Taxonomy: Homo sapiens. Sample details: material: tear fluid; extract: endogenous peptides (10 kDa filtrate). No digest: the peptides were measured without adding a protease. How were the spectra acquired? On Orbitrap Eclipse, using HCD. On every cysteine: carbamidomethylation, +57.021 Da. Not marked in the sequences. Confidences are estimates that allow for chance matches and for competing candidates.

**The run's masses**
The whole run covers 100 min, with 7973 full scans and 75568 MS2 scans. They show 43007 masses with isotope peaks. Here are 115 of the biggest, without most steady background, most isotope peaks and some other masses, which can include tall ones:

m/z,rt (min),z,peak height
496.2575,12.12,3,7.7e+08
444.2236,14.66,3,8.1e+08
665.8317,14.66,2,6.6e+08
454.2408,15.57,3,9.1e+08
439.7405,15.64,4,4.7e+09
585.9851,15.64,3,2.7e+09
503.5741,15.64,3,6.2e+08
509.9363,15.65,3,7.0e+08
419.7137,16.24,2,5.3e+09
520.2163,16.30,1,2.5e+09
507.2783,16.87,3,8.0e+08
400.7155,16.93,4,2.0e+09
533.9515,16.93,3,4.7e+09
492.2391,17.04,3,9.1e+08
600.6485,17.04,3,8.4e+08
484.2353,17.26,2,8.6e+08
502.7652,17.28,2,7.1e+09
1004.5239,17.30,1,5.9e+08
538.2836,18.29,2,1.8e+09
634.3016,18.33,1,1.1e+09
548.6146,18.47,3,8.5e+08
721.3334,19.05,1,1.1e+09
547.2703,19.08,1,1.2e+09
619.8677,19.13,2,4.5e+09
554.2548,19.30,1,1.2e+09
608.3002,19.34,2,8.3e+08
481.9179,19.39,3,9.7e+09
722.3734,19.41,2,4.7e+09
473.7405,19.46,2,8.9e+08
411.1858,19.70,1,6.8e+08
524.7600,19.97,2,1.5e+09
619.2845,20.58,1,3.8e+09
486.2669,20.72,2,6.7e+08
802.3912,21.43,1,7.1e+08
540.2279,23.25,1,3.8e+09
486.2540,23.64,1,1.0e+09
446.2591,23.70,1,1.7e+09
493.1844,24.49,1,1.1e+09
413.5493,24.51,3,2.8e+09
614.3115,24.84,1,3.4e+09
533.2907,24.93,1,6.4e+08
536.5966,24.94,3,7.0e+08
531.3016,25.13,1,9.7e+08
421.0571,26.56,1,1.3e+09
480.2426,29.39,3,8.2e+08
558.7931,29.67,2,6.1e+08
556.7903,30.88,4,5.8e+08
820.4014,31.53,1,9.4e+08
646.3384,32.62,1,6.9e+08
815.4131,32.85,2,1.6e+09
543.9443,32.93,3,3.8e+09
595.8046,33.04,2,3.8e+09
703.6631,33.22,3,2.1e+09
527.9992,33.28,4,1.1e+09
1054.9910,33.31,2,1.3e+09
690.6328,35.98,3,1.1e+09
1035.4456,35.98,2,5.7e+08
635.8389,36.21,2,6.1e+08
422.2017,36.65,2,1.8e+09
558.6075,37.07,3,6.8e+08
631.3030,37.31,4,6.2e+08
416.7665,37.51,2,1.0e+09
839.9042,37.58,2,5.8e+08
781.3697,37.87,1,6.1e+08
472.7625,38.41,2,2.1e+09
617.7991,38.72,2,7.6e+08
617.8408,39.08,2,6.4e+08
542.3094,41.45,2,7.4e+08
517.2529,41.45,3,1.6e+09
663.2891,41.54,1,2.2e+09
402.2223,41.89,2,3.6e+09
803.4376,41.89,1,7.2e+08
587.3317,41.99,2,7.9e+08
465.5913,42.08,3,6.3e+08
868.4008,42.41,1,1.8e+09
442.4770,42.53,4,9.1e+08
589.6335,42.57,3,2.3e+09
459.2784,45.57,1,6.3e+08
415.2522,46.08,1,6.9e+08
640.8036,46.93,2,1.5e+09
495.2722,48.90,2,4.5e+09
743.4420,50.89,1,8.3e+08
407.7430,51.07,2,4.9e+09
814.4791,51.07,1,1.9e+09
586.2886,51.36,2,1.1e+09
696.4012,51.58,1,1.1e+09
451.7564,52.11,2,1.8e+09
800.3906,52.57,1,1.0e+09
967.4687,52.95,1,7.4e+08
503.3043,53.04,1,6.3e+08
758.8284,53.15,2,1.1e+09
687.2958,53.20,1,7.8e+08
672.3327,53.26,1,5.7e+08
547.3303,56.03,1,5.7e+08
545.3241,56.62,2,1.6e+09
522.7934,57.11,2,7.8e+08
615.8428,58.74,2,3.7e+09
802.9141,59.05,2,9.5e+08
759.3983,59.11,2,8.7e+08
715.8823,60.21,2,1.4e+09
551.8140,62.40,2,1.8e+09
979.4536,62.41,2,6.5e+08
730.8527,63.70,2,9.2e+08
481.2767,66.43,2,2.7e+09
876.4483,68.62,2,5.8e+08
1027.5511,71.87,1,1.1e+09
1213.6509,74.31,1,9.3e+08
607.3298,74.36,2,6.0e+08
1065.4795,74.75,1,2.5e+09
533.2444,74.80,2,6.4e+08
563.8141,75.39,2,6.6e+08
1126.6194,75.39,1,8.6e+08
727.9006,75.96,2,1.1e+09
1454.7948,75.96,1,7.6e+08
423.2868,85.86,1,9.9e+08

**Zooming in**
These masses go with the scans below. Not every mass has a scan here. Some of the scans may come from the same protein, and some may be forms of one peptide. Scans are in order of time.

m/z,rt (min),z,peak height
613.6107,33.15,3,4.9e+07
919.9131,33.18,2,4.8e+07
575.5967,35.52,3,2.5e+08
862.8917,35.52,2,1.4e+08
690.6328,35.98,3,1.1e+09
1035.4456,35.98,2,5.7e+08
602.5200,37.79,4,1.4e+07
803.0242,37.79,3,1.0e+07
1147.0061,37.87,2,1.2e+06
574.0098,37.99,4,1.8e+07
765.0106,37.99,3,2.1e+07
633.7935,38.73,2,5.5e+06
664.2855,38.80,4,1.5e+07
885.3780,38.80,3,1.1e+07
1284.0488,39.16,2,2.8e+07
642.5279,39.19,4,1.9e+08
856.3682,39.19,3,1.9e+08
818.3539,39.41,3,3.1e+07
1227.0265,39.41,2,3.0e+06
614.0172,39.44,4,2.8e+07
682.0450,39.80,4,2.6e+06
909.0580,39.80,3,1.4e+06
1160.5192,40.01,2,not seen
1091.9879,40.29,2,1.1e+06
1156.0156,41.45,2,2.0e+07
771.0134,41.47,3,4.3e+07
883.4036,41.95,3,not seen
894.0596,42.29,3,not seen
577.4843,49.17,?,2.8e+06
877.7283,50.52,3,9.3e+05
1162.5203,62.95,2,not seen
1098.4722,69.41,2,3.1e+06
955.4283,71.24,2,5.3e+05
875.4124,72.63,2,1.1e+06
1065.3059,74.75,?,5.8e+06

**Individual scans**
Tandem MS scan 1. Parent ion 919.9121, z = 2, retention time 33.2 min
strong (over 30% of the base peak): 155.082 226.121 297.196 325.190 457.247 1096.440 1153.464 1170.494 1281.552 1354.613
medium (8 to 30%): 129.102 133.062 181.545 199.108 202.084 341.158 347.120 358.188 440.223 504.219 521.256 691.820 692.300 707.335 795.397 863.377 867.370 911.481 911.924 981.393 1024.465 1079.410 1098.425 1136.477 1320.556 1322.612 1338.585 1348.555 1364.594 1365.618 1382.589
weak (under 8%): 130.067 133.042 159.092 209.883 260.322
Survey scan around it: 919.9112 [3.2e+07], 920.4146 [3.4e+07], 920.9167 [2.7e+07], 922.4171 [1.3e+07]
Putative peptide: NSRYWCNDGKTPGAVN, high
Source protein: Lysozyme C (LYZ, P61626)
Interpreted peaks:
y1: 133.06
internal-PG: 155.08
immonium W: 159.09
internal-TP: 199.11
b2: 202.08
internal-PGA: 226.12
internal-PGAV: 325.19
b3-NH3: 341.16
internal-WC: 347.12
b3: 358.19
y5-NH3: 440.22
y5: 457.25
b4-NH3: 504.22
b4: 521.26
b5: 707.34
b6: 867.37
b8-NH3: 1079.41
b8: 1096.44
b9: 1153.46
b10: 1281.55
a11: 1354.61
b11-H2O: 1364.59
b11: 1382.59

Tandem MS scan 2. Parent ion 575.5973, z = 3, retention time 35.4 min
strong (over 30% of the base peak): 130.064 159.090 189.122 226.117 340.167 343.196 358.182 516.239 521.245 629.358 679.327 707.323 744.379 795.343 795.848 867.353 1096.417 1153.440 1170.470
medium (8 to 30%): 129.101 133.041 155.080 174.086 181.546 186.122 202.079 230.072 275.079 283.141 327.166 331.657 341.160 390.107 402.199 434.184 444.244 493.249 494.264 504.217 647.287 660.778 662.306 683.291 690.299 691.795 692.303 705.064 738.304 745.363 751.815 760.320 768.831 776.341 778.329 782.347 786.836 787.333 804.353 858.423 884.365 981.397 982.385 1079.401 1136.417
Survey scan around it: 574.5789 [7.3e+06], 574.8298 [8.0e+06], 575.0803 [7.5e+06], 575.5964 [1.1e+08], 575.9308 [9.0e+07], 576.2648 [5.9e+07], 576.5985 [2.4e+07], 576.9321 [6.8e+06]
Relative to scan 1, the neutral mass is about 114.04 Da lighter. The peaks in common include that scan's b2, b3, b4, b5, b6, b8 and b9.
Putative peptide: NSRYWCNDGKTPGAV, high
Source protein: Lysozyme C (LYZ, P61626)
Interpreted peaks:
immonium C(cam): 133.04
internal-PG: 155.08
immonium W: 159.09
a2: 174.09
internal-GK: 186.12
y2: 189.12
b2: 202.08
internal-PGA: 226.12
internal-CN: 275.08
internal-TPGA: 327.17
b3-H2O: 340.17
b3-NH3: 341.16
y4: 343.20
b3: 358.18
internal-CND: 390.11
internal-DGKT: 402.20
b6(2+): 434.18
y5: 444.24
a4: 493.25
b4-NH3: 504.22
b4: 521.25
y7: 629.36
a5: 679.33
b11-NH3(2+): 683.29
b5-NH3: 690.30
b11(2+): 691.80
b11(2+) M+1: 692.30
b5: 707.32
y8: 744.38
b13-NH3(2+): 760.32
b13(2+): 768.83
b14-H2O(2+): 795.34
b14-NH3(2+): 795.85
b14(2+): 804.35
y9: 858.42
b6: 867.35
b7: 981.40
b8-NH3: 1079.40
b8: 1096.42
b9-NH3: 1136.42
b9: 1153.44

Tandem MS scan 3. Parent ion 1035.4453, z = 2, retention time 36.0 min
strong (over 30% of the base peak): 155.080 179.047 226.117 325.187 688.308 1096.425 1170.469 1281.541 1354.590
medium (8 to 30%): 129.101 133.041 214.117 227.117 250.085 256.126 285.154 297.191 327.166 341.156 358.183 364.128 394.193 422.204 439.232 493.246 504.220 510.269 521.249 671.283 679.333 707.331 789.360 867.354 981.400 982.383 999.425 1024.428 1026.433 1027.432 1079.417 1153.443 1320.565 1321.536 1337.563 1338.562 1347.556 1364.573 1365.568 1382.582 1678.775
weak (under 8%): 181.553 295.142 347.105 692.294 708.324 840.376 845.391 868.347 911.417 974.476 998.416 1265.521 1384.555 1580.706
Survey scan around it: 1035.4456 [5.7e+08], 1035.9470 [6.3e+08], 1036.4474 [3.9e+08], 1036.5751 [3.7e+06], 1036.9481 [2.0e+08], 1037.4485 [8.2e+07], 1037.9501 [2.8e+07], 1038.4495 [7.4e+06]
Compared with scan 1, the neutral mass is about 231.07 Da heavier. Recurring here: scan 1's b3, b4, b5, b6, b8, b9, b10 and b11. Shifted by that mass: that scan's y1 to 364.13 (y3 here), y5 to 688.31 (y7 here).
Putative peptide: NSRYWCNDGKTPGAVNAC, high
Source protein: Lysozyme C (LYZ, P61626)
Interpreted peaks:
immonium C(cam): 133.04
internal-PG: 155.08
y1: 179.05
internal-VN: 214.12
internal-PGA: 226.12
y2: 250.09
internal-AVN: 285.15
internal-PGAV: 325.19
internal-TPGA: 327.17
b3-NH3: 341.16
y3-NH3: 347.11
b3: 358.18
y3: 364.13
internal-PGAVN: 439.23
b4-NH3: 504.22
internal-PGAVNA: 510.27
b4: 521.25
y7-NH3: 671.28
a5: 679.33
y7: 688.31
b5: 707.33
y8: 789.36
b6: 867.35
y10: 974.48
b7: 981.40
precursor-H2O(2+): 1026.43
b8: 1096.43
b9: 1153.44
b10: 1281.54
a11: 1354.59
b11-H2O: 1364.57
b11-NH3: 1365.57
b11: 1382.58

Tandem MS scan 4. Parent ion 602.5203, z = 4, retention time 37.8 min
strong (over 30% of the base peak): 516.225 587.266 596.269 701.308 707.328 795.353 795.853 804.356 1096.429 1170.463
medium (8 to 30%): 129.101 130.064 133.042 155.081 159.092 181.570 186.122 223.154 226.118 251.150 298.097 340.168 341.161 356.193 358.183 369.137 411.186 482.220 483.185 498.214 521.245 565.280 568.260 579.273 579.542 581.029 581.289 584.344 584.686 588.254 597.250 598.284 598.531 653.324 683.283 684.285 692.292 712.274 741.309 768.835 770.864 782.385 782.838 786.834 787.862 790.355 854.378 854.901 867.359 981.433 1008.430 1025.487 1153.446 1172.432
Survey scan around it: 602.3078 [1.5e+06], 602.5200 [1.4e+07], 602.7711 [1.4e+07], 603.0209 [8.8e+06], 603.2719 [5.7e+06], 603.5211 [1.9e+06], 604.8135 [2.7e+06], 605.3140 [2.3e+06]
Relative to scan 3, the neutral mass is about 337.18 Da heavier. The peaks in common include that scan's b3, b4, b5, b6, b8 and b9. Moved by the same mass: scan 3's y1 to 516.23 (y4 here), y2 to 587.27 (y5 here), y3 to 701.31 (y6 here), y7 to 1025.49 (y10 here).
Putative peptide: NSRYWCNDGKTPGAVNACHLS, high
Source protein: Lysozyme C (LYZ, P61626)
Interpreted peaks:
immonium C(cam): 133.04
internal-PG: 155.08
immonium W: 159.09
internal-GK: 186.12
internal-HL-CO: 223.15
internal-PGA: 226.12
internal-HL: 251.15
internal-CH: 298.10
b3-H2O: 340.17
b3-NH3: 341.16
y3: 356.19
b3: 358.18
internal-ACH: 369.14
internal-ACHL: 482.22
y4-H2O: 498.21
y4: 516.23
b4: 521.25
y5: 587.27
y6-NH3: 684.29
y6: 701.31
b5: 707.33
b13(2+): 768.84
y15(2+): 770.86
b14-H2O(2+): 795.35
b14-NH3(2+): 795.85
b14(2+): 804.36
y8-NH3: 854.38
b6: 867.36
y10: 1025.49
b8: 1096.43
b9: 1153.45

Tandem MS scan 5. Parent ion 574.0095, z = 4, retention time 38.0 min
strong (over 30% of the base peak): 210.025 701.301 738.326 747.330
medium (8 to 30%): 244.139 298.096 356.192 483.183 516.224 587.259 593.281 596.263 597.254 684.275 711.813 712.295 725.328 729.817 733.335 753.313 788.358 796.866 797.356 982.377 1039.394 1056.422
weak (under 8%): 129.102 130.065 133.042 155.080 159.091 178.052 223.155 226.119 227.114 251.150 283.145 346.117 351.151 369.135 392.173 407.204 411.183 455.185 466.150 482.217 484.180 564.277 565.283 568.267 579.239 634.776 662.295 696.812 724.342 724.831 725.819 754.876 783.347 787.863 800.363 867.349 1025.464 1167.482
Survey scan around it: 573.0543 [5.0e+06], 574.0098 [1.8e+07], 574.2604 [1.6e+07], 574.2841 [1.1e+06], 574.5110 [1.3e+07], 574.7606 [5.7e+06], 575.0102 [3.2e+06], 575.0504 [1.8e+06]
Against scan 4, this peptide measures about 114.04 Da lighter. Recurring here: that scan's y3, y4, y5, y6 and y10. Shifted by that mass: scan 4's b3 to 244.14 (b2 here), b4 to 407.20 (b3 here), b5 to 593.28 (b4 here), b6 to 753.31 (b5 here), b8 to 982.38 (b7 here).
Putative peptide: SRYWCNDGKTPGAVNACHLS, high
Source protein: Lysozyme C (LYZ, P61626)
Interpreted peaks:
immonium C(cam): 133.04
internal-PG: 155.08
immonium W: 159.09
internal-HL-CO: 223.16
internal-PGA: 226.12
b2-NH3: 227.11
b2: 244.14
internal-HL: 251.15
internal-CH: 298.10
internal-NAC: 346.12
y6(2+): 351.15
y3: 356.19
internal-ACH: 369.14
y7-NH3(2+): 392.17
b3: 407.20
internal-ACHL: 482.22
b7-NH3(2+): 483.18
y4: 516.22
a4: 565.28
y5: 587.26
b4: 593.28
b10(2+): 634.78
y6-NH3: 684.28
y6: 701.30
b12(2+): 711.81
b13-H2O(2+): 738.33
b13(2+): 747.33
b5: 753.31
y7-NH3: 783.35
b14-H2O(2+): 787.86
b14-NH3(2+): 788.36
b14(2+): 796.87
y7: 800.36
b6: 867.35
b7: 982.38
y10: 1025.46
b8: 1039.39
b9: 1167.48

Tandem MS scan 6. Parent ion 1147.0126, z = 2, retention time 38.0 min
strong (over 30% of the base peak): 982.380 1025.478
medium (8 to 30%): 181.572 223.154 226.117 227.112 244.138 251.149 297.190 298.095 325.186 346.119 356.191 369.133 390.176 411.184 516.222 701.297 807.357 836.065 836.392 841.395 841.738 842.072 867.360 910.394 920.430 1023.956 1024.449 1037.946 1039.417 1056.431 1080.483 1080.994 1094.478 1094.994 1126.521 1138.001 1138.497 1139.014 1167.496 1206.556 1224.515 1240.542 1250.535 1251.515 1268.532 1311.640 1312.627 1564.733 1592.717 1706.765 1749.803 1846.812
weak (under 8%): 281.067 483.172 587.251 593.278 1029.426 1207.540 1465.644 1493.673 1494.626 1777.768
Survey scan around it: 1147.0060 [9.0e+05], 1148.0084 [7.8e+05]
The same neutral mass as scan 5, in a different charge state and at about the same time. The peaks in common include scan 5's b7, b8, b9, y3, y4, y5, y6 and y10.
Putative peptide: SRYWCNDGKTPGAVNACHLS, high
Source protein: Lysozyme C (LYZ, P61626)
Interpreted peaks:
internal-HL-CO: 223.15
internal-PGA: 226.12
b2-NH3: 227.11
b2: 244.14
internal-HL: 251.15
internal-CH: 298.10
internal-PGAV: 325.19
internal-NAC: 346.12
y3: 356.19
internal-ACH: 369.13
b3-NH3: 390.18
internal-NACH: 483.17
y4: 516.22
y5: 587.25
b4: 593.28
y6: 701.30
b6: 867.36
b7: 982.38
y10: 1025.48
b18-NH3(2+): 1029.43
b18(2+): 1037.95
b8: 1039.42
b19(2+): 1094.48
y19-NH3(2+): 1094.99
y11: 1126.52
precursor-H2O(2+): 1138.00
precursor-NH3(2+): 1138.50
b9: 1167.50
a10: 1240.54
b10-H2O: 1250.54
b10-NH3: 1251.52
b10: 1268.53
y13: 1311.64
b13: 1493.67
a14: 1564.73
b14: 1592.72
b15: 1706.77
a16: 1749.80
b16: 1777.77

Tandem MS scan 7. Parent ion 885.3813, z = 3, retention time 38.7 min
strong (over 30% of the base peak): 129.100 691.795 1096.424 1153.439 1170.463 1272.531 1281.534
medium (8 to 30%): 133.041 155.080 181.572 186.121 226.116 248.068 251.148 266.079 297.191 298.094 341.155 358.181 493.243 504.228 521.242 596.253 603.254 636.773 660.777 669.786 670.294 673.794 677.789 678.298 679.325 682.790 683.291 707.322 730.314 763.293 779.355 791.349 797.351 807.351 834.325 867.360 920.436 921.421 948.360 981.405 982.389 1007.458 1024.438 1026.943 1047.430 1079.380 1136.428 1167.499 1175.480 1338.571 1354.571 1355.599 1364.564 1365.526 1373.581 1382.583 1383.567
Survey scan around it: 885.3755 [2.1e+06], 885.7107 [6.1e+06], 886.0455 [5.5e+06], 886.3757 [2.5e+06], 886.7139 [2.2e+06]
Compared with scan 4, the neutral mass is about 247.07 Da heavier. Recurring here: scan 4's b3, b4, b5, b6, b8 and b9. Shifted by that mass: scan 4's y3 to 603.25 (y5 here), y5 to 834.33 (y7 here), y6 to 948.36 (y8 here), y10 to 1272.53 (y12 here).
Putative peptide: NSRYWCNDGKTPGAVNACHLSCS, high
Source protein: Lysozyme C (LYZ, P61626)
Interpreted peaks:
immonium C(cam): 133.04
internal-PG: 155.08
internal-GK: 186.12
internal-PGA: 226.12
y2-H2O: 248.07
internal-HL: 251.15
y2: 266.08
internal-CH: 298.09
b3-NH3: 341.16
b3: 358.18
b4: 521.24
y5: 603.25
y12(2+): 636.77
y13-H2O(2+): 678.30
a5: 679.33
b11-H2O(2+): 682.79
b11-NH3(2+): 683.29
b11(2+): 691.80
b5: 707.32
y7: 834.33
b6: 867.36
y8: 948.36
b7: 981.41
y9: 1047.43
b8-NH3: 1079.38
b8: 1096.42
b9-NH3: 1136.43
b9: 1153.44
y11: 1175.48
y12: 1272.53
b10: 1281.53
b11-H2O: 1364.56
y13: 1373.58
b11: 1382.58

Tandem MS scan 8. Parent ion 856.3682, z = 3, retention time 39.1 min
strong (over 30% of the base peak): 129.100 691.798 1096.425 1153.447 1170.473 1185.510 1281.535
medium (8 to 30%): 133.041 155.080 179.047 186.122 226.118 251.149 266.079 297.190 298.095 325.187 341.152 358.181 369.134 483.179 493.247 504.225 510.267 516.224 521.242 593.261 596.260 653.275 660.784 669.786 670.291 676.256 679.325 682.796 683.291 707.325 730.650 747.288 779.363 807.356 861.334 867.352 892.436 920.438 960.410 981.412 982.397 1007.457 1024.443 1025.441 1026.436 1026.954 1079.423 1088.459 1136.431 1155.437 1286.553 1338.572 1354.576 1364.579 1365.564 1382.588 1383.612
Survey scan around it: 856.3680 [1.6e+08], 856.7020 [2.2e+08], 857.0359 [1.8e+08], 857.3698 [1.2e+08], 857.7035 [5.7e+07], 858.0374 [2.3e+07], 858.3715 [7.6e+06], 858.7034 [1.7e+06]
Relative to scan 7, the neutral mass is about 87.04 Da lighter. Shared peaks include scan 7's b5, b6, b7, b8, b9, b10, b11 and b11(2+). Shifted by that mass: scan 7's y5 to 516.22 (y4 here), y7 to 747.29 (y6 here), y8 to 861.33 (y7 here), y9 to 960.41 (y8 here), y11 to 1088.46 (y10 here).
Putative peptide: NSRYWCNDGKTPGAVNACHLSC, high
Source protein: Lysozyme C (LYZ, P61626)
Interpreted peaks:
immonium C(cam): 133.04
internal-PG: 155.08
y1: 179.05
internal-GK: 186.12
internal-PGA: 226.12
internal-HL: 251.15
y2: 266.08
internal-CH: 298.10
internal-PGAV: 325.19
b3-NH3: 341.15
b3: 358.18
internal-ACH: 369.13
internal-NACH: 483.18
a4: 493.25
b4-NH3: 504.23
internal-PGAVNA: 510.27
y4: 516.22
b4: 521.24
y11(2+): 593.26
y5: 676.26
b11-H2O(2+): 682.80
b11-NH3(2+): 683.29
b11(2+): 691.80
b5: 707.33
y6: 747.29
y7: 861.33
b6: 867.35
y8: 960.41
b7: 981.41
b18(2+): 1026.44
y10: 1088.46
b8: 1096.43
b9-NH3: 1136.43
b9: 1153.45
y11: 1185.51
b10: 1281.54
y12: 1286.55
b11-H2O: 1364.58
b11-NH3: 1365.56
b11: 1382.59

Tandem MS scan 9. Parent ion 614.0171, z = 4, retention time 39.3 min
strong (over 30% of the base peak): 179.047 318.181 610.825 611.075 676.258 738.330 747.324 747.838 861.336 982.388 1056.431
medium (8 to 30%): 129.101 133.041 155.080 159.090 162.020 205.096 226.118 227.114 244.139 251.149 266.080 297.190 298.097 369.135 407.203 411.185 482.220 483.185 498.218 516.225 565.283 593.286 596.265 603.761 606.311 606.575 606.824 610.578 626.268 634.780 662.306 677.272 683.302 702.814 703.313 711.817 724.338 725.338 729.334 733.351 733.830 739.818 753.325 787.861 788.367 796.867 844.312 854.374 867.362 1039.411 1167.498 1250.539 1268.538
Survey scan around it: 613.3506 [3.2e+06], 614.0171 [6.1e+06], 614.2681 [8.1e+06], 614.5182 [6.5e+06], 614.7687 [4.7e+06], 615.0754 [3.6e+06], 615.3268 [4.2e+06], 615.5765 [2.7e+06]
Relative to scan 8, the neutral mass is about 114.04 Da lighter. Shared peaks include scan 8's y1, y2, y4, y5 and y7. Moved by the same mass: that scan's b3 to 244.14 (b2 here), b4 to 407.20 (b3 here), b5 to 593.29 (b4 here), b6 to 753.33 (b5 here), b7 to 867.36 (b6 here).
Putative peptide: SRYWCNDGKTPGAVNACHLSC, high
Source protein: Lysozyme C (LYZ, P61626)
Interpreted peaks:
internal-PG: 155.08
immonium W: 159.09
y1: 179.05
internal-PGA: 226.12
b2-NH3: 227.11
b2: 244.14
internal-HL: 251.15
y2: 266.08
internal-CH: 298.10
internal-ACH: 369.14
b3: 407.20
internal-CHL: 411.19
internal-ACHL: 482.22
b7-NH3(2+): 483.19
y4-H2O: 498.22
y4: 516.23
b4: 593.29
b10-NH3(2+): 626.27
b10(2+): 634.78
y5: 676.26
b11(2+): 683.30
b12-H2O(2+): 702.81
b12-NH3(2+): 703.31
b12(2+): 711.82
b13-H2O(2+): 738.33
b13(2+): 747.32
b5: 753.33
b14-H2O(2+): 787.86
b14-NH3(2+): 788.37
b14(2+): 796.87
y7-NH3: 844.31
y7: 861.34
b6: 867.36
b7: 982.39
b8: 1039.41
b9: 1167.50
b10-H2O: 1250.54
b10: 1268.54

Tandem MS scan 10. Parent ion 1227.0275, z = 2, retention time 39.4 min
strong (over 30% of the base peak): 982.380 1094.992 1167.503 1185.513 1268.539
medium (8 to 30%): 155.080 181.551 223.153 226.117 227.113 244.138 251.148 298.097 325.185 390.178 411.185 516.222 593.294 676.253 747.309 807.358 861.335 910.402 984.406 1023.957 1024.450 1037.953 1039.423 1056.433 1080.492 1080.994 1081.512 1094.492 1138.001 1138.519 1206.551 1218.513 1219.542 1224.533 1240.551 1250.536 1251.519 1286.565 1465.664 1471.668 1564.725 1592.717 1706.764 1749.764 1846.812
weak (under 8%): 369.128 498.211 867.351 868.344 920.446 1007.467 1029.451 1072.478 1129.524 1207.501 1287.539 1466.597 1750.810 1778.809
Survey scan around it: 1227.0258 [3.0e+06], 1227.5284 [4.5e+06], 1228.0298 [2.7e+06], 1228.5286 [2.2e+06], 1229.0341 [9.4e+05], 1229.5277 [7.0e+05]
Same neutral mass as scan 9, at another charge and at about the same time. Shared peaks include that scan's b6, b7, b8, b9, b10, y4, y5 and y7.
Putative peptide: SRYWCNDGKTPGAVNACHLSC, high
Source protein: Lysozyme C (LYZ, P61626)
Interpreted peaks:
internal-PG: 155.08
internal-HL-CO: 223.15
internal-PGA: 226.12
b2-NH3: 227.11
b2: 244.14
internal-HL: 251.15
internal-CH: 298.10
internal-PGAV: 325.19
b3-NH3: 390.18
y4-H2O: 498.21
y4: 516.22
b4: 593.29
y5: 676.25
y7: 861.34
b6: 867.35
b7: 982.38
b18-NH3(2+): 1029.45
b18(2+): 1037.95
b8: 1039.42
b19(2+): 1094.49
b19(2+) M+1: 1094.99
b20(2+): 1138.00
b9: 1167.50
y11: 1185.51
precursor-NH3(2+): 1218.51
a10: 1240.55
b10-H2O: 1250.54
b10-NH3: 1251.52
b10: 1268.54
y12: 1286.57
y14: 1471.67
a14: 1564.73
b14: 1592.72
b15: 1706.76

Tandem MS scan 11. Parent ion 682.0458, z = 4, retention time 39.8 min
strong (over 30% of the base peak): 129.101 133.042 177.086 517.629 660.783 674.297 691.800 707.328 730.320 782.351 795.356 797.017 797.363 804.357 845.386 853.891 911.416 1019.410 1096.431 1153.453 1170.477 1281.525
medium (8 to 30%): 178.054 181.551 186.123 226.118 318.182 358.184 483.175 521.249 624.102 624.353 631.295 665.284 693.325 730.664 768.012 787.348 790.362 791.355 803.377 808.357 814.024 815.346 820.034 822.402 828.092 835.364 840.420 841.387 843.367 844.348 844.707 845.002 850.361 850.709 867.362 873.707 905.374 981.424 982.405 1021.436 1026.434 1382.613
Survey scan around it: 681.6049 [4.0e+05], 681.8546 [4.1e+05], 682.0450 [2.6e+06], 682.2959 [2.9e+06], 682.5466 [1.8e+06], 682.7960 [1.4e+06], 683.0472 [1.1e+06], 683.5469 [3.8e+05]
Against scan 7, the neutral mass is about 71.03 Da heavier. The peaks in common include that scan's b4, b5, b6, b8, b9, b10, b11 and b11(2+). Moved by the same mass: scan 7's y5 to 674.30 (y6 here), y7 to 905.37 (y8 here), y8 to 1019.41 (y9 here).
Putative peptide: NSRYWCNDGKTPGAVNACHLSCSA, high
Source protein: Lysozyme C (LYZ, P61626)
Interpreted peaks:
immonium C(cam): 133.04
y2: 177.09
internal-GK: 186.12
internal-PGA: 226.12
b3: 358.18
internal-NACH: 483.18
b4: 521.25
b17(3+): 631.30
y6: 674.30
b11(2+): 691.80
b5: 707.33
b19(3+): 730.32
b20(3+): 768.01
b14-H2O(2+): 795.36
b21(3+): 797.02
b14(2+): 804.36
b15-NH3(2+): 845.39
b22(3+): 850.36
b15(2+): 853.89
b6: 867.36
y8: 905.37
y9: 1019.41
b18(2+): 1026.43
b8: 1096.43
b9: 1153.45
b10: 1281.53
b11: 1382.61

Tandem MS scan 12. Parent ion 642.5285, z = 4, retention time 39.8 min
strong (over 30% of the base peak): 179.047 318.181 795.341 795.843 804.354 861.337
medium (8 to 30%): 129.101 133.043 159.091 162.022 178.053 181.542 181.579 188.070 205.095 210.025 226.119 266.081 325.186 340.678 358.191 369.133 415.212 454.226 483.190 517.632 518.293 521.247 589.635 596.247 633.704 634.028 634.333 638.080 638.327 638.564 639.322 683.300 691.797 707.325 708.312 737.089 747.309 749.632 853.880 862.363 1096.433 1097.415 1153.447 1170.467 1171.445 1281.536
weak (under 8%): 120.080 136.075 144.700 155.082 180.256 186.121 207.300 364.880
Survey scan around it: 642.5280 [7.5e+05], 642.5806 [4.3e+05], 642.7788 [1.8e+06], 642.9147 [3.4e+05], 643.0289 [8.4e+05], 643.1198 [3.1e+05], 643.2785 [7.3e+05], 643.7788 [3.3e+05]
The same neutral mass as scan 8, in a different charge state. Shared peaks include that scan's b5, b8, b9, b10, b11(2+), y1, y2 and y7.
Putative peptide: NSRYWCNDGKTPGAVNACHLSC, fairly high
Source protein: Lysozyme C (LYZ, P61626)
Interpreted peaks:
immonium C(cam): 133.04
immonium Y: 136.08
immonium W: 159.09
y1: 179.05
internal-PGA: 226.12
y2: 266.08
internal-PGAV: 325.19
internal-ACH: 369.13
b4: 521.25
b11(2+): 691.80
b5: 707.33
b14-H2O(2+): 795.34
b14-NH3(2+): 795.84
b14(2+): 804.35
b15(2+): 853.88
y7: 861.34
b8: 1096.43
b9: 1153.45
b10: 1281.54

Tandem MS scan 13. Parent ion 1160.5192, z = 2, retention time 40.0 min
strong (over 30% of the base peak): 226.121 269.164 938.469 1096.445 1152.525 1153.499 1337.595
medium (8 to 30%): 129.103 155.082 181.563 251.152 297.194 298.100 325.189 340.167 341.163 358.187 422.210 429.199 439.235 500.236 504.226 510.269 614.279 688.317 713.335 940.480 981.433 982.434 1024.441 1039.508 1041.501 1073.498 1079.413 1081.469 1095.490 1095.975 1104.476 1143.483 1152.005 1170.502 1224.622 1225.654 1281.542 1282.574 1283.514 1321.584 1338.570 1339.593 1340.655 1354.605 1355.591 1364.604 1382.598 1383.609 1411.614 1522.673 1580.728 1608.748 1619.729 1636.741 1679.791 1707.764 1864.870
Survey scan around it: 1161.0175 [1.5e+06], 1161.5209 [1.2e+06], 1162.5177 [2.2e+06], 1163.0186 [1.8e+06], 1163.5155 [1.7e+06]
Relative to scan 4, the neutral mass is about 87.03 Da lighter. The peaks in common include that scan's b3 and b8. Moved by the same mass: scan 4's y3 to 269.16 (y2 here), y4 to 429.20 (y3 here), y5 to 500.24 (y4 here), y6 to 614.28 (y5 here), y10 to 938.47 (y9 here).
Putative peptide: NSRYWCNDGKTPGAVNACHL, fairly high
Source protein: Lysozyme C (LYZ, P61626)
Interpreted peaks:
internal-PGA: 226.12
y2-H2O: 251.15
y2: 269.16
internal-PGAV: 325.19
b3-H2O: 340.17
b3-NH3: 341.16
b3: 358.19
y3: 429.20
internal-PGAVN: 439.24
y4: 500.24
b4-NH3: 504.23
internal-PGAVNA: 510.27
y5: 614.28
y6: 713.34
y9: 938.47
y10: 1039.51
b8-NH3: 1079.41
b8: 1096.45
precursor-NH3(2+): 1152.01
y12: 1224.62
b10: 1281.54
a11: 1354.61
b11-H2O: 1364.60
b11: 1382.60
b11 M+1: 1383.61

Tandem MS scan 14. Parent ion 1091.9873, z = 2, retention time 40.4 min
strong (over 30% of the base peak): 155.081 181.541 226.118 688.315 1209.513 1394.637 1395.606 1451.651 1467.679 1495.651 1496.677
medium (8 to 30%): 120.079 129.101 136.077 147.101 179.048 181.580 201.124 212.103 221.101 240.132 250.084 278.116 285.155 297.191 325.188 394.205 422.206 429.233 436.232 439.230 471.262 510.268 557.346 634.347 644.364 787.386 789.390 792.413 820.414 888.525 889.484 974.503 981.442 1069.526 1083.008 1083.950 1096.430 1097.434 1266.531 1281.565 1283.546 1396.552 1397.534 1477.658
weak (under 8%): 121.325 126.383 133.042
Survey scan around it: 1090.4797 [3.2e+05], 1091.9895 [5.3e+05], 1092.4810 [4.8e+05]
Against scan 3, the neutral mass is about 113.08 Da heavier. The peaks in common include scan 3's y1, y2 and y7. Moved by the same mass: that scan's b3 to 471.26 (b4 here), b5 to 820.41 (b6 here), b8 to 1209.51 (b9 here), b9 to 1266.53 (b10 here), b10 to 1394.64 (b11 here).
Putative peptide: INSRYWCNDGKTPGAVNAC, fairly high
Source protein: Lysozyme C (LYZ, P61626)
Interpreted peaks:
immonium C(cam): 133.04
immonium Y: 136.08
y1: 179.05
internal-PGA: 226.12
y2: 250.08
internal-AVN: 285.16
internal-PGAV: 325.19
internal-PGAVN: 439.23
b4: 471.26
internal-PGAVNA: 510.27
y7: 688.32
a6: 792.41
b6: 820.41
b9: 1209.51
b10: 1266.53
b11: 1394.64
a12: 1467.68
b12-H2O: 1477.66
b12: 1495.65

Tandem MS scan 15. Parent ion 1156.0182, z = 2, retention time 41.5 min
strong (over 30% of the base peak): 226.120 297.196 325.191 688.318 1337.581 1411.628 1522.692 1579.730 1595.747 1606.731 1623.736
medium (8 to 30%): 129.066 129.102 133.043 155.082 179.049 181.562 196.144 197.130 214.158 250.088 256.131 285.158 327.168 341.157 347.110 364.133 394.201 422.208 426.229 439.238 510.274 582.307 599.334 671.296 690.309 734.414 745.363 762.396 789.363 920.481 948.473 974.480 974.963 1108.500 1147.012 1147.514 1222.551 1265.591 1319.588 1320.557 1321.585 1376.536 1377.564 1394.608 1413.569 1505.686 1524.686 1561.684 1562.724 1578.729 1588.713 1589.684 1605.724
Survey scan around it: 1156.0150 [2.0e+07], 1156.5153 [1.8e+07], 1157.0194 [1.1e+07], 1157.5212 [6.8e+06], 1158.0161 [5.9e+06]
Relative to scan 14, the neutral mass is about 128.06 Da heavier. Recurring here: that scan's y1, y2 and y7. Moved by the same mass: scan 14's b4 to 599.33 (b5 here), b6 to 948.47 (b7 here), b9 to 1337.58 (b10 here), b10 to 1394.61 (b11 here), b11 to 1522.69 (b12 here).
Putative peptide: QINSRYWCNDGKTPGAVNAC, high
Source protein: Lysozyme C (LYZ, P61626)
Interpreted peaks:
internal-GA: 129.07
immonium C(cam): 133.04
internal-PG: 155.08
y1: 179.05
a2: 214.16
internal-PGA: 226.12
y2: 250.09
internal-TPG: 256.13
internal-AVN: 285.16
internal-PGAV: 325.19
internal-TPGA: 327.17
y3-NH3: 347.11
y3: 364.13
internal-PGAVNA: 510.27
b5-NH3: 582.31
b5: 599.33
y7-NH3: 671.30
y7: 688.32
b6-NH3: 745.36
b6: 762.40
y8: 789.36
a7: 920.48
b7: 948.47
y10: 974.48
b8: 1108.50
precursor-H2O(2+): 1147.01
precursor-NH3(2+): 1147.51
b9: 1222.55
b10-H2O: 1319.59
b10-NH3: 1320.56
b10: 1337.58
b11-NH3: 1377.56
b11: 1394.61
b12-NH3: 1505.69
b12: 1522.69
a13: 1595.75
b13-H2O: 1605.72
b13-NH3: 1606.73
b13: 1623.74

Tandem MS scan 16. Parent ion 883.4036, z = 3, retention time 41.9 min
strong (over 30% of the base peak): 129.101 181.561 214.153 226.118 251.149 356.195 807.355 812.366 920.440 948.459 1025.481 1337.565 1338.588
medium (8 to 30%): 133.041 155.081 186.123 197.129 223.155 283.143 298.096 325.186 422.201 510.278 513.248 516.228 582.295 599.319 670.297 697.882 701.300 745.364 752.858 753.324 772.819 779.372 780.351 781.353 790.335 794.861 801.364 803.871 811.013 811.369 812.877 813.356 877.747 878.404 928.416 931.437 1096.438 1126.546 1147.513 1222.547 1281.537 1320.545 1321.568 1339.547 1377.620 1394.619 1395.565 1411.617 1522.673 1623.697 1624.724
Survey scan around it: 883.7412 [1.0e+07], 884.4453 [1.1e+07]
Compared with scan 4, the neutral mass is about 241.14 Da heavier. The peaks in common include scan 4's y4, y6 and y10. Shifted by that mass: scan 4's b3 to 599.32 (b5 here), b5 to 948.46 (b7 here), b8 to 1337.57 (b10 here).
Putative peptide: QINSRYWCNDGKTPGAVNACHLS, fairly high
Source protein: Lysozyme C (LYZ, P61626)
Interpreted peaks:
immonium C(cam): 133.04
a2: 214.15
internal-PGA: 226.12
internal-PGAV: 325.19
b3: 356.20
y10(2+): 513.25
y4: 516.23
b5-NH3: 582.30
b5: 599.32
y6: 701.30
b6-NH3: 745.36
b12-NH3(2+): 753.32
b13-NH3(2+): 803.87
b13(2+): 812.37
precursor-NH3(3+): 877.75
y9: 928.42
b7-NH3: 931.44
b7: 948.46
y10: 1025.48
y11: 1126.55
b9: 1222.55
b10-NH3: 1320.55
b10: 1337.57
b12: 1522.67

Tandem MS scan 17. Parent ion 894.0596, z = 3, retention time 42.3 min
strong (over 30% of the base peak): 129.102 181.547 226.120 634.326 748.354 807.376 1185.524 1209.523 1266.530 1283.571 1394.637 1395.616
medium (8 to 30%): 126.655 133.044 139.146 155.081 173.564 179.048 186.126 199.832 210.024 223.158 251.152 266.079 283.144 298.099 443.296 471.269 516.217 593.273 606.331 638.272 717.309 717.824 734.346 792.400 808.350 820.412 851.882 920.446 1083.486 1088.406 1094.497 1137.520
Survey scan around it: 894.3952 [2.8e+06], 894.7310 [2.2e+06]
Against scan 12, this peptide measures about 113.07 Da heavier. Recurring here: that scan's y1 and y2. Shifted by that mass: that scan's b4 to 634.33 (b5 here), b5 to 820.41 (b6 here), b8 to 1209.52 (b9 here), b9 to 1266.53 (b10 here), b10 to 1394.64 (b11 here).
Putative peptide: INSRYWCNDGKTPGAVNACHLSC, high
Source protein: Lysozyme C (LYZ, P61626)
Interpreted peaks:
immonium C(cam): 133.04
internal-PG: 155.08
y1: 179.05
internal-GK: 186.13
internal-HL-CO: 223.16
internal-PGA: 226.12
internal-HL: 251.15
y2: 266.08
internal-CH: 298.10
b4: 471.27
y4: 516.22
b5: 634.33
b12(2+): 748.35
b6: 820.41
b15-H2O(2+): 851.88
b8: 1094.50
y11: 1185.52
b9: 1209.52
b10: 1266.53
b11: 1394.64

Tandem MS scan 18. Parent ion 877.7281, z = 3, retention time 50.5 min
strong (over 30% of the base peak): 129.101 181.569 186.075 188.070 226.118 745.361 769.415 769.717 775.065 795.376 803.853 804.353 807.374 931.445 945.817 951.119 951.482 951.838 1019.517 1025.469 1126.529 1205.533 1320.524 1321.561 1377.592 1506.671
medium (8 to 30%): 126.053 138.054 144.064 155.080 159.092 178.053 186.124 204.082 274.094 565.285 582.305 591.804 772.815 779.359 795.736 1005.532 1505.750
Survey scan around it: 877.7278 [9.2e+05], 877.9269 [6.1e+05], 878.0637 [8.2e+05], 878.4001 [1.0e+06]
Relative to scan 16, the neutral mass is about 17.03 Da lighter. Recurring here: that scan's y10 and y11. Shifted by that mass, divided by the ion's charge: scan 16's b5 to 582.31, b7 to 931.45, b9 to 1205.53, b10 to 1320.52, b13(2+) to 803.85.
Putative peptide: (-17.03)-QINSRYWCNDGKTPGAVNACHLS, fairly high
Source protein: Lysozyme C (LYZ, P61626)
Interpreted peaks:
immonium W: 159.09
internal-PGA: 226.12
b5: 582.31
b6: 745.36
b13(2+): 803.85
b13(2+) M+1: 804.35
b7: 931.45
y10: 1025.47
y11: 1126.53
b9: 1205.53
b10: 1320.52

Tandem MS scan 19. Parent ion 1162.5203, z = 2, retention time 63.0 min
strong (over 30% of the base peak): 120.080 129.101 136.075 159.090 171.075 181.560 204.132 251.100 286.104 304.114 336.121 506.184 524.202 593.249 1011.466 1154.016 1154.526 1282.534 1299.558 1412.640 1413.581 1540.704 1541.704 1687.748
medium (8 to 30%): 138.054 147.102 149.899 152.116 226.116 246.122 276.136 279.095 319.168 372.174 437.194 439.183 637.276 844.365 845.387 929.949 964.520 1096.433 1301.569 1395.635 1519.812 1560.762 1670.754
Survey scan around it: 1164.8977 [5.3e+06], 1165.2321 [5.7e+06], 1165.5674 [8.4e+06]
Putative peptide: STDYGIFQINSRYWCNDGK, fairly high
Source protein: Lysozyme C (LYZ, P61626)
Interpreted peaks:
immonium F: 120.08
y1-H2O: 129.10
immonium Y: 136.08
immonium W: 159.09
b2-H2O: 171.08
y2: 204.13
internal-FQ: 276.14
b3-H2O: 286.10
b3: 304.11
internal-DYG: 336.12
b5-H2O: 506.18
b5: 524.20
y9(2+): 593.25
b6: 637.28
precursor-NH3(2+): 1154.02
precursor-NH3(2+) M+1: 1154.53
y10-NH3: 1282.53
y10: 1299.56
y11-NH3: 1395.64
y11: 1412.64
y12: 1540.70
y12 M+1: 1541.70
y13-NH3: 1670.75
y13: 1687.75

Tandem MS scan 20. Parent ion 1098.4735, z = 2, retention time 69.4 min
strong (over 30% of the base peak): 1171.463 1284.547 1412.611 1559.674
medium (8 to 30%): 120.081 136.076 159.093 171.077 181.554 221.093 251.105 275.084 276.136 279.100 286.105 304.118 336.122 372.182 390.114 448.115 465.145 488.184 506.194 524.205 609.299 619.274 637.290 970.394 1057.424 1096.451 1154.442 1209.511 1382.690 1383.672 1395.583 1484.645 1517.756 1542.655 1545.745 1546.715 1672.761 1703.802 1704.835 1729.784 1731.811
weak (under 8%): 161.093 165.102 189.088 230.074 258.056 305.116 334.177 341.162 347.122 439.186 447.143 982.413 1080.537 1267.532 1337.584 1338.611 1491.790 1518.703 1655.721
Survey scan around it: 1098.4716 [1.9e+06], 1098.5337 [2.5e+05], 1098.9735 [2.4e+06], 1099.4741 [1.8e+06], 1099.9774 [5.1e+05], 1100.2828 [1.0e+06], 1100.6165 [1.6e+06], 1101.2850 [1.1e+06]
Relative to scan 19, the neutral mass is about 128.09 Da lighter. The peaks in common include scan 19's b3, b5 and b6. Shifted by that mass: scan 19's y10 to 1171.46 (y9 here), y11 to 1284.55 (y10 here), y12 to 1412.61 (y11 here), y13 to 1559.67 (y12 here).
Putative peptide: STDYGIFQINSRYWCNDG, high
Source protein: Lysozyme C (LYZ, P61626)
Interpreted peaks:
immonium F: 120.08
immonium Y: 136.08
immonium W: 159.09
a2: 161.09
b2-H2O: 171.08
b2: 189.09
internal-YG: 221.09
internal-DY-CO: 251.11
internal-CN: 275.08
internal-FQ: 276.14
internal-DY: 279.10
b3-H2O: 286.11
b3: 304.12
y3: 305.12
internal-YGI: 334.18
internal-DYG: 336.12
internal-WC: 347.12
y4-NH3: 448.12
y4: 465.15
b5-H2O: 506.19
b5: 524.21
b6-H2O: 619.27
b6: 637.29
y7: 970.39
y8: 1057.42
y9-NH3: 1154.44
y9: 1171.46
y10-NH3: 1267.53
y10: 1284.55
b12: 1382.69
y11-NH3: 1395.58
y11: 1412.61
a13: 1517.76
y12-NH3: 1542.66
b13: 1545.75
y12: 1559.67
y13-NH3: 1655.72
y13: 1672.76
y14: 1729.78
b14: 1731.81

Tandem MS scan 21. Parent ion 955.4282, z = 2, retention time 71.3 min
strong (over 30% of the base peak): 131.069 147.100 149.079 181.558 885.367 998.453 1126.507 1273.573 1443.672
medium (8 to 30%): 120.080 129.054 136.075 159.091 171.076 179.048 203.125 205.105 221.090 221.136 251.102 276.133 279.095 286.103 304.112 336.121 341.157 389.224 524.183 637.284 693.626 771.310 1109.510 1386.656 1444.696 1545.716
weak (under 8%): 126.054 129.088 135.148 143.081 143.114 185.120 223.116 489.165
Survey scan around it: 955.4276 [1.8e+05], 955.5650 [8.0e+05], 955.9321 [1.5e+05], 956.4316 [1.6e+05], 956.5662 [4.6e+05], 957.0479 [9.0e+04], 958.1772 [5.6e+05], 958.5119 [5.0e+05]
Compared with scan 20, this peptide measures about 286.09 Da lighter. Shared peaks include that scan's b3, b6 and b13. Shifted by that mass: scan 20's y9 to 885.37 (y6 here), y10 to 998.45 (y7 here), y11 to 1126.51 (y8 here), y12 to 1273.57 (y9 here), y13 to 1386.66 (y10 here).
Putative peptide: STDYGIFQINSRYWC, high
Source protein: Lysozyme C (LYZ, P61626)
Interpreted peaks:
immonium F: 120.08
immonium Y: 136.08
immonium W: 159.09
b2-H2O: 171.08
y1: 179.05
internal-YG: 221.09
internal-DY-CO: 251.10
internal-FQ: 276.13
internal-DY: 279.10
b3-H2O: 286.10
b3: 304.11
b6: 637.28
y5: 771.31
y6: 885.37
y7: 998.45
y8: 1126.51
y9: 1273.57
y10: 1386.66
y11: 1443.67
b13: 1545.72

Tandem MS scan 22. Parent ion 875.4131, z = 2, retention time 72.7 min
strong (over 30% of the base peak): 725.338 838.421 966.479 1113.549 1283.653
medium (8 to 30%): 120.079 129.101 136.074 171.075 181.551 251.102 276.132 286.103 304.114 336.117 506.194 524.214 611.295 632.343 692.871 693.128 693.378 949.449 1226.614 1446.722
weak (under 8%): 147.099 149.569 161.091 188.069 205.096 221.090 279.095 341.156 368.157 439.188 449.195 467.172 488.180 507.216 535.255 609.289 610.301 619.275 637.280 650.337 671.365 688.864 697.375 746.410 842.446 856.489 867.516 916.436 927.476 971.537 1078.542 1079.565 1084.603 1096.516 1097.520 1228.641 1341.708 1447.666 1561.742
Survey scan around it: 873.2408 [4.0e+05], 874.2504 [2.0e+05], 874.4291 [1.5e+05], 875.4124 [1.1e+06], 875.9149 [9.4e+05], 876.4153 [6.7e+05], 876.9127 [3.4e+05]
Relative to scan 21, the neutral mass is about 160.03 Da lighter. The peaks in common include scan 21's b3 and b6. Moved by the same mass: that scan's y6 to 725.34 (y5 here), y7 to 838.42 (y6 here), y8 to 966.48 (y7 here), y9 to 1113.55 (y8 here), y10 to 1226.61 (y9 here).
Putative peptide: STDYGIFQINSRYW, high
Source protein: Lysozyme C (LYZ, P61626)
Interpreted peaks:
immonium F: 120.08
immonium Y: 136.07
a2: 161.09
b2-H2O: 171.08
y1: 205.10
internal-YG: 221.09
internal-DY-CO: 251.10
internal-FQ: 276.13
internal-DY: 279.10
b3-H2O: 286.10
b3: 304.11
internal-DYG: 336.12
y2: 368.16
b4: 467.17
b5-H2O: 506.19
a6: 609.29
y4: 611.30
b6-H2O: 619.28
b6: 637.28
y5: 725.34
y6: 838.42
y7-NH3: 949.45
y7: 966.48
y8-NH3: 1096.52
y8-NH3 M+1: 1097.52
y8: 1113.55
y9: 1226.61
y10: 1283.65
y11: 1446.72
y12: 1561.74

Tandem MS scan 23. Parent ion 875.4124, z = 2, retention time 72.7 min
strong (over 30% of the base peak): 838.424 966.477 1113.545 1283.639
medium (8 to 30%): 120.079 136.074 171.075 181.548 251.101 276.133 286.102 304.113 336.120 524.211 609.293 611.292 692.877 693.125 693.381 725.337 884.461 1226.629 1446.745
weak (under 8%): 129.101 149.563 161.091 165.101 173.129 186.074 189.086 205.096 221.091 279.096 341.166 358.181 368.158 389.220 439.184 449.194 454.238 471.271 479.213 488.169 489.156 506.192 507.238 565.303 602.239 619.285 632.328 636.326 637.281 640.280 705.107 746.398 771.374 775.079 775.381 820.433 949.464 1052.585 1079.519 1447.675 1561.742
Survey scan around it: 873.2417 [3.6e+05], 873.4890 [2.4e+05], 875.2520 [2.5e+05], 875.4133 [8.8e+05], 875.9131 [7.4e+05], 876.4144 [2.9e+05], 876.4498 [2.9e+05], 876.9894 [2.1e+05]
The same precursor as scan 22 and at about the same time. The peaks in common include that scan's y4, y5, y6, y7, y8, y9, y10 and y12.
Putative peptide: STDYGIFQINSRYW, high
Source protein: Lysozyme C (LYZ, P61626)
Interpreted peaks:
immonium F: 120.08
immonium Y: 136.07
a2: 161.09
b2-H2O: 171.08
b2: 189.09
y1: 205.10
internal-YG: 221.09
internal-DY-CO: 251.10
internal-FQ: 276.13
internal-DY: 279.10
b3-H2O: 286.10
b3: 304.11
internal-DYG: 336.12
internal-NSR: 358.18
y2: 368.16
internal-IFQ: 389.22
b5-H2O: 506.19
y3-NH3: 507.24
y4: 611.29
b6: 637.28
y5: 725.34
y6: 838.42
y7: 966.48
y8: 1113.55
y9: 1226.63
y10: 1283.64
y12: 1561.74

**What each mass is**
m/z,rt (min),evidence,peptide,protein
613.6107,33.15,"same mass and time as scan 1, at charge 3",NSRYWCNDGKTPGAVN,LYZ
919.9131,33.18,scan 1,NSRYWCNDGKTPGAVN,LYZ
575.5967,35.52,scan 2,NSRYWCNDGKTPGAV,LYZ
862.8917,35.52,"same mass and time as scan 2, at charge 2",NSRYWCNDGKTPGAV,LYZ
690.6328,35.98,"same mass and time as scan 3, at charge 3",NSRYWCNDGKTPGAVNAC,LYZ
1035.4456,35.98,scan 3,NSRYWCNDGKTPGAVNAC,LYZ
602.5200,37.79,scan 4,NSRYWCNDGKTPGAVNACHLS,LYZ
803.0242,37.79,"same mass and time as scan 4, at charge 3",NSRYWCNDGKTPGAVNACHLS,LYZ
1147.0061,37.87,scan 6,SRYWCNDGKTPGAVNACHLS,LYZ
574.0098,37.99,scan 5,SRYWCNDGKTPGAVNACHLS,LYZ
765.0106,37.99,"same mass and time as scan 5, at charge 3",SRYWCNDGKTPGAVNACHLS,LYZ
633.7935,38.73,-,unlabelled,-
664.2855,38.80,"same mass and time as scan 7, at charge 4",NSRYWCNDGKTPGAVNACHLSCS,LYZ
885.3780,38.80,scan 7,NSRYWCNDGKTPGAVNACHLSCS,LYZ
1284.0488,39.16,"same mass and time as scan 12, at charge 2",NSRYWCNDGKTPGAVNACHLSC,LYZ
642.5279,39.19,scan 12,NSRYWCNDGKTPGAVNACHLSC,LYZ
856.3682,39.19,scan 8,NSRYWCNDGKTPGAVNACHLSC,LYZ
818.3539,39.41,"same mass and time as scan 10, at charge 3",SRYWCNDGKTPGAVNACHLSC,LYZ
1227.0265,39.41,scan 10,SRYWCNDGKTPGAVNACHLSC,LYZ
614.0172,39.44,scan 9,SRYWCNDGKTPGAVNACHLSC,LYZ
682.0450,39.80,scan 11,NSRYWCNDGKTPGAVNACHLSCSA,LYZ
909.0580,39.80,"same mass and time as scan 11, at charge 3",NSRYWCNDGKTPGAVNACHLSCSA,LYZ
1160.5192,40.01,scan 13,NSRYWCNDGKTPGAVNACHL,LYZ
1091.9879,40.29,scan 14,INSRYWCNDGKTPGAVNAC,LYZ
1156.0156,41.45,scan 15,QINSRYWCNDGKTPGAVNAC,LYZ
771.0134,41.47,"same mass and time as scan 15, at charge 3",QINSRYWCNDGKTPGAVNAC,LYZ
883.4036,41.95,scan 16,QINSRYWCNDGKTPGAVNACHLS,LYZ
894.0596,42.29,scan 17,INSRYWCNDGKTPGAVNACHLSC,LYZ
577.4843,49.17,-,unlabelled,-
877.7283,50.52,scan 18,(-17.03)-QINSRYWCNDGKTPGAVNACHLS,LYZ
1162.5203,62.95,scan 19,STDYGIFQINSRYWCNDGK,LYZ
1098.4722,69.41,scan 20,STDYGIFQINSRYWCNDG,LYZ
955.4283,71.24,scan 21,STDYGIFQINSRYWC,LYZ
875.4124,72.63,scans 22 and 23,STDYGIFQINSRYW,LYZ
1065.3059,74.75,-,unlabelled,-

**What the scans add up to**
- Scans 1, 2, 3, 4, 5, 6, 7, 8, 9, 10, 11, 12, 13, 14, 15, 16, 17, 18, 19, 20, 21, 22 and 23: 18 peptides of Lysozyme C (LYZ, P61626). These scans cover residues 69-101 of its 148 residues.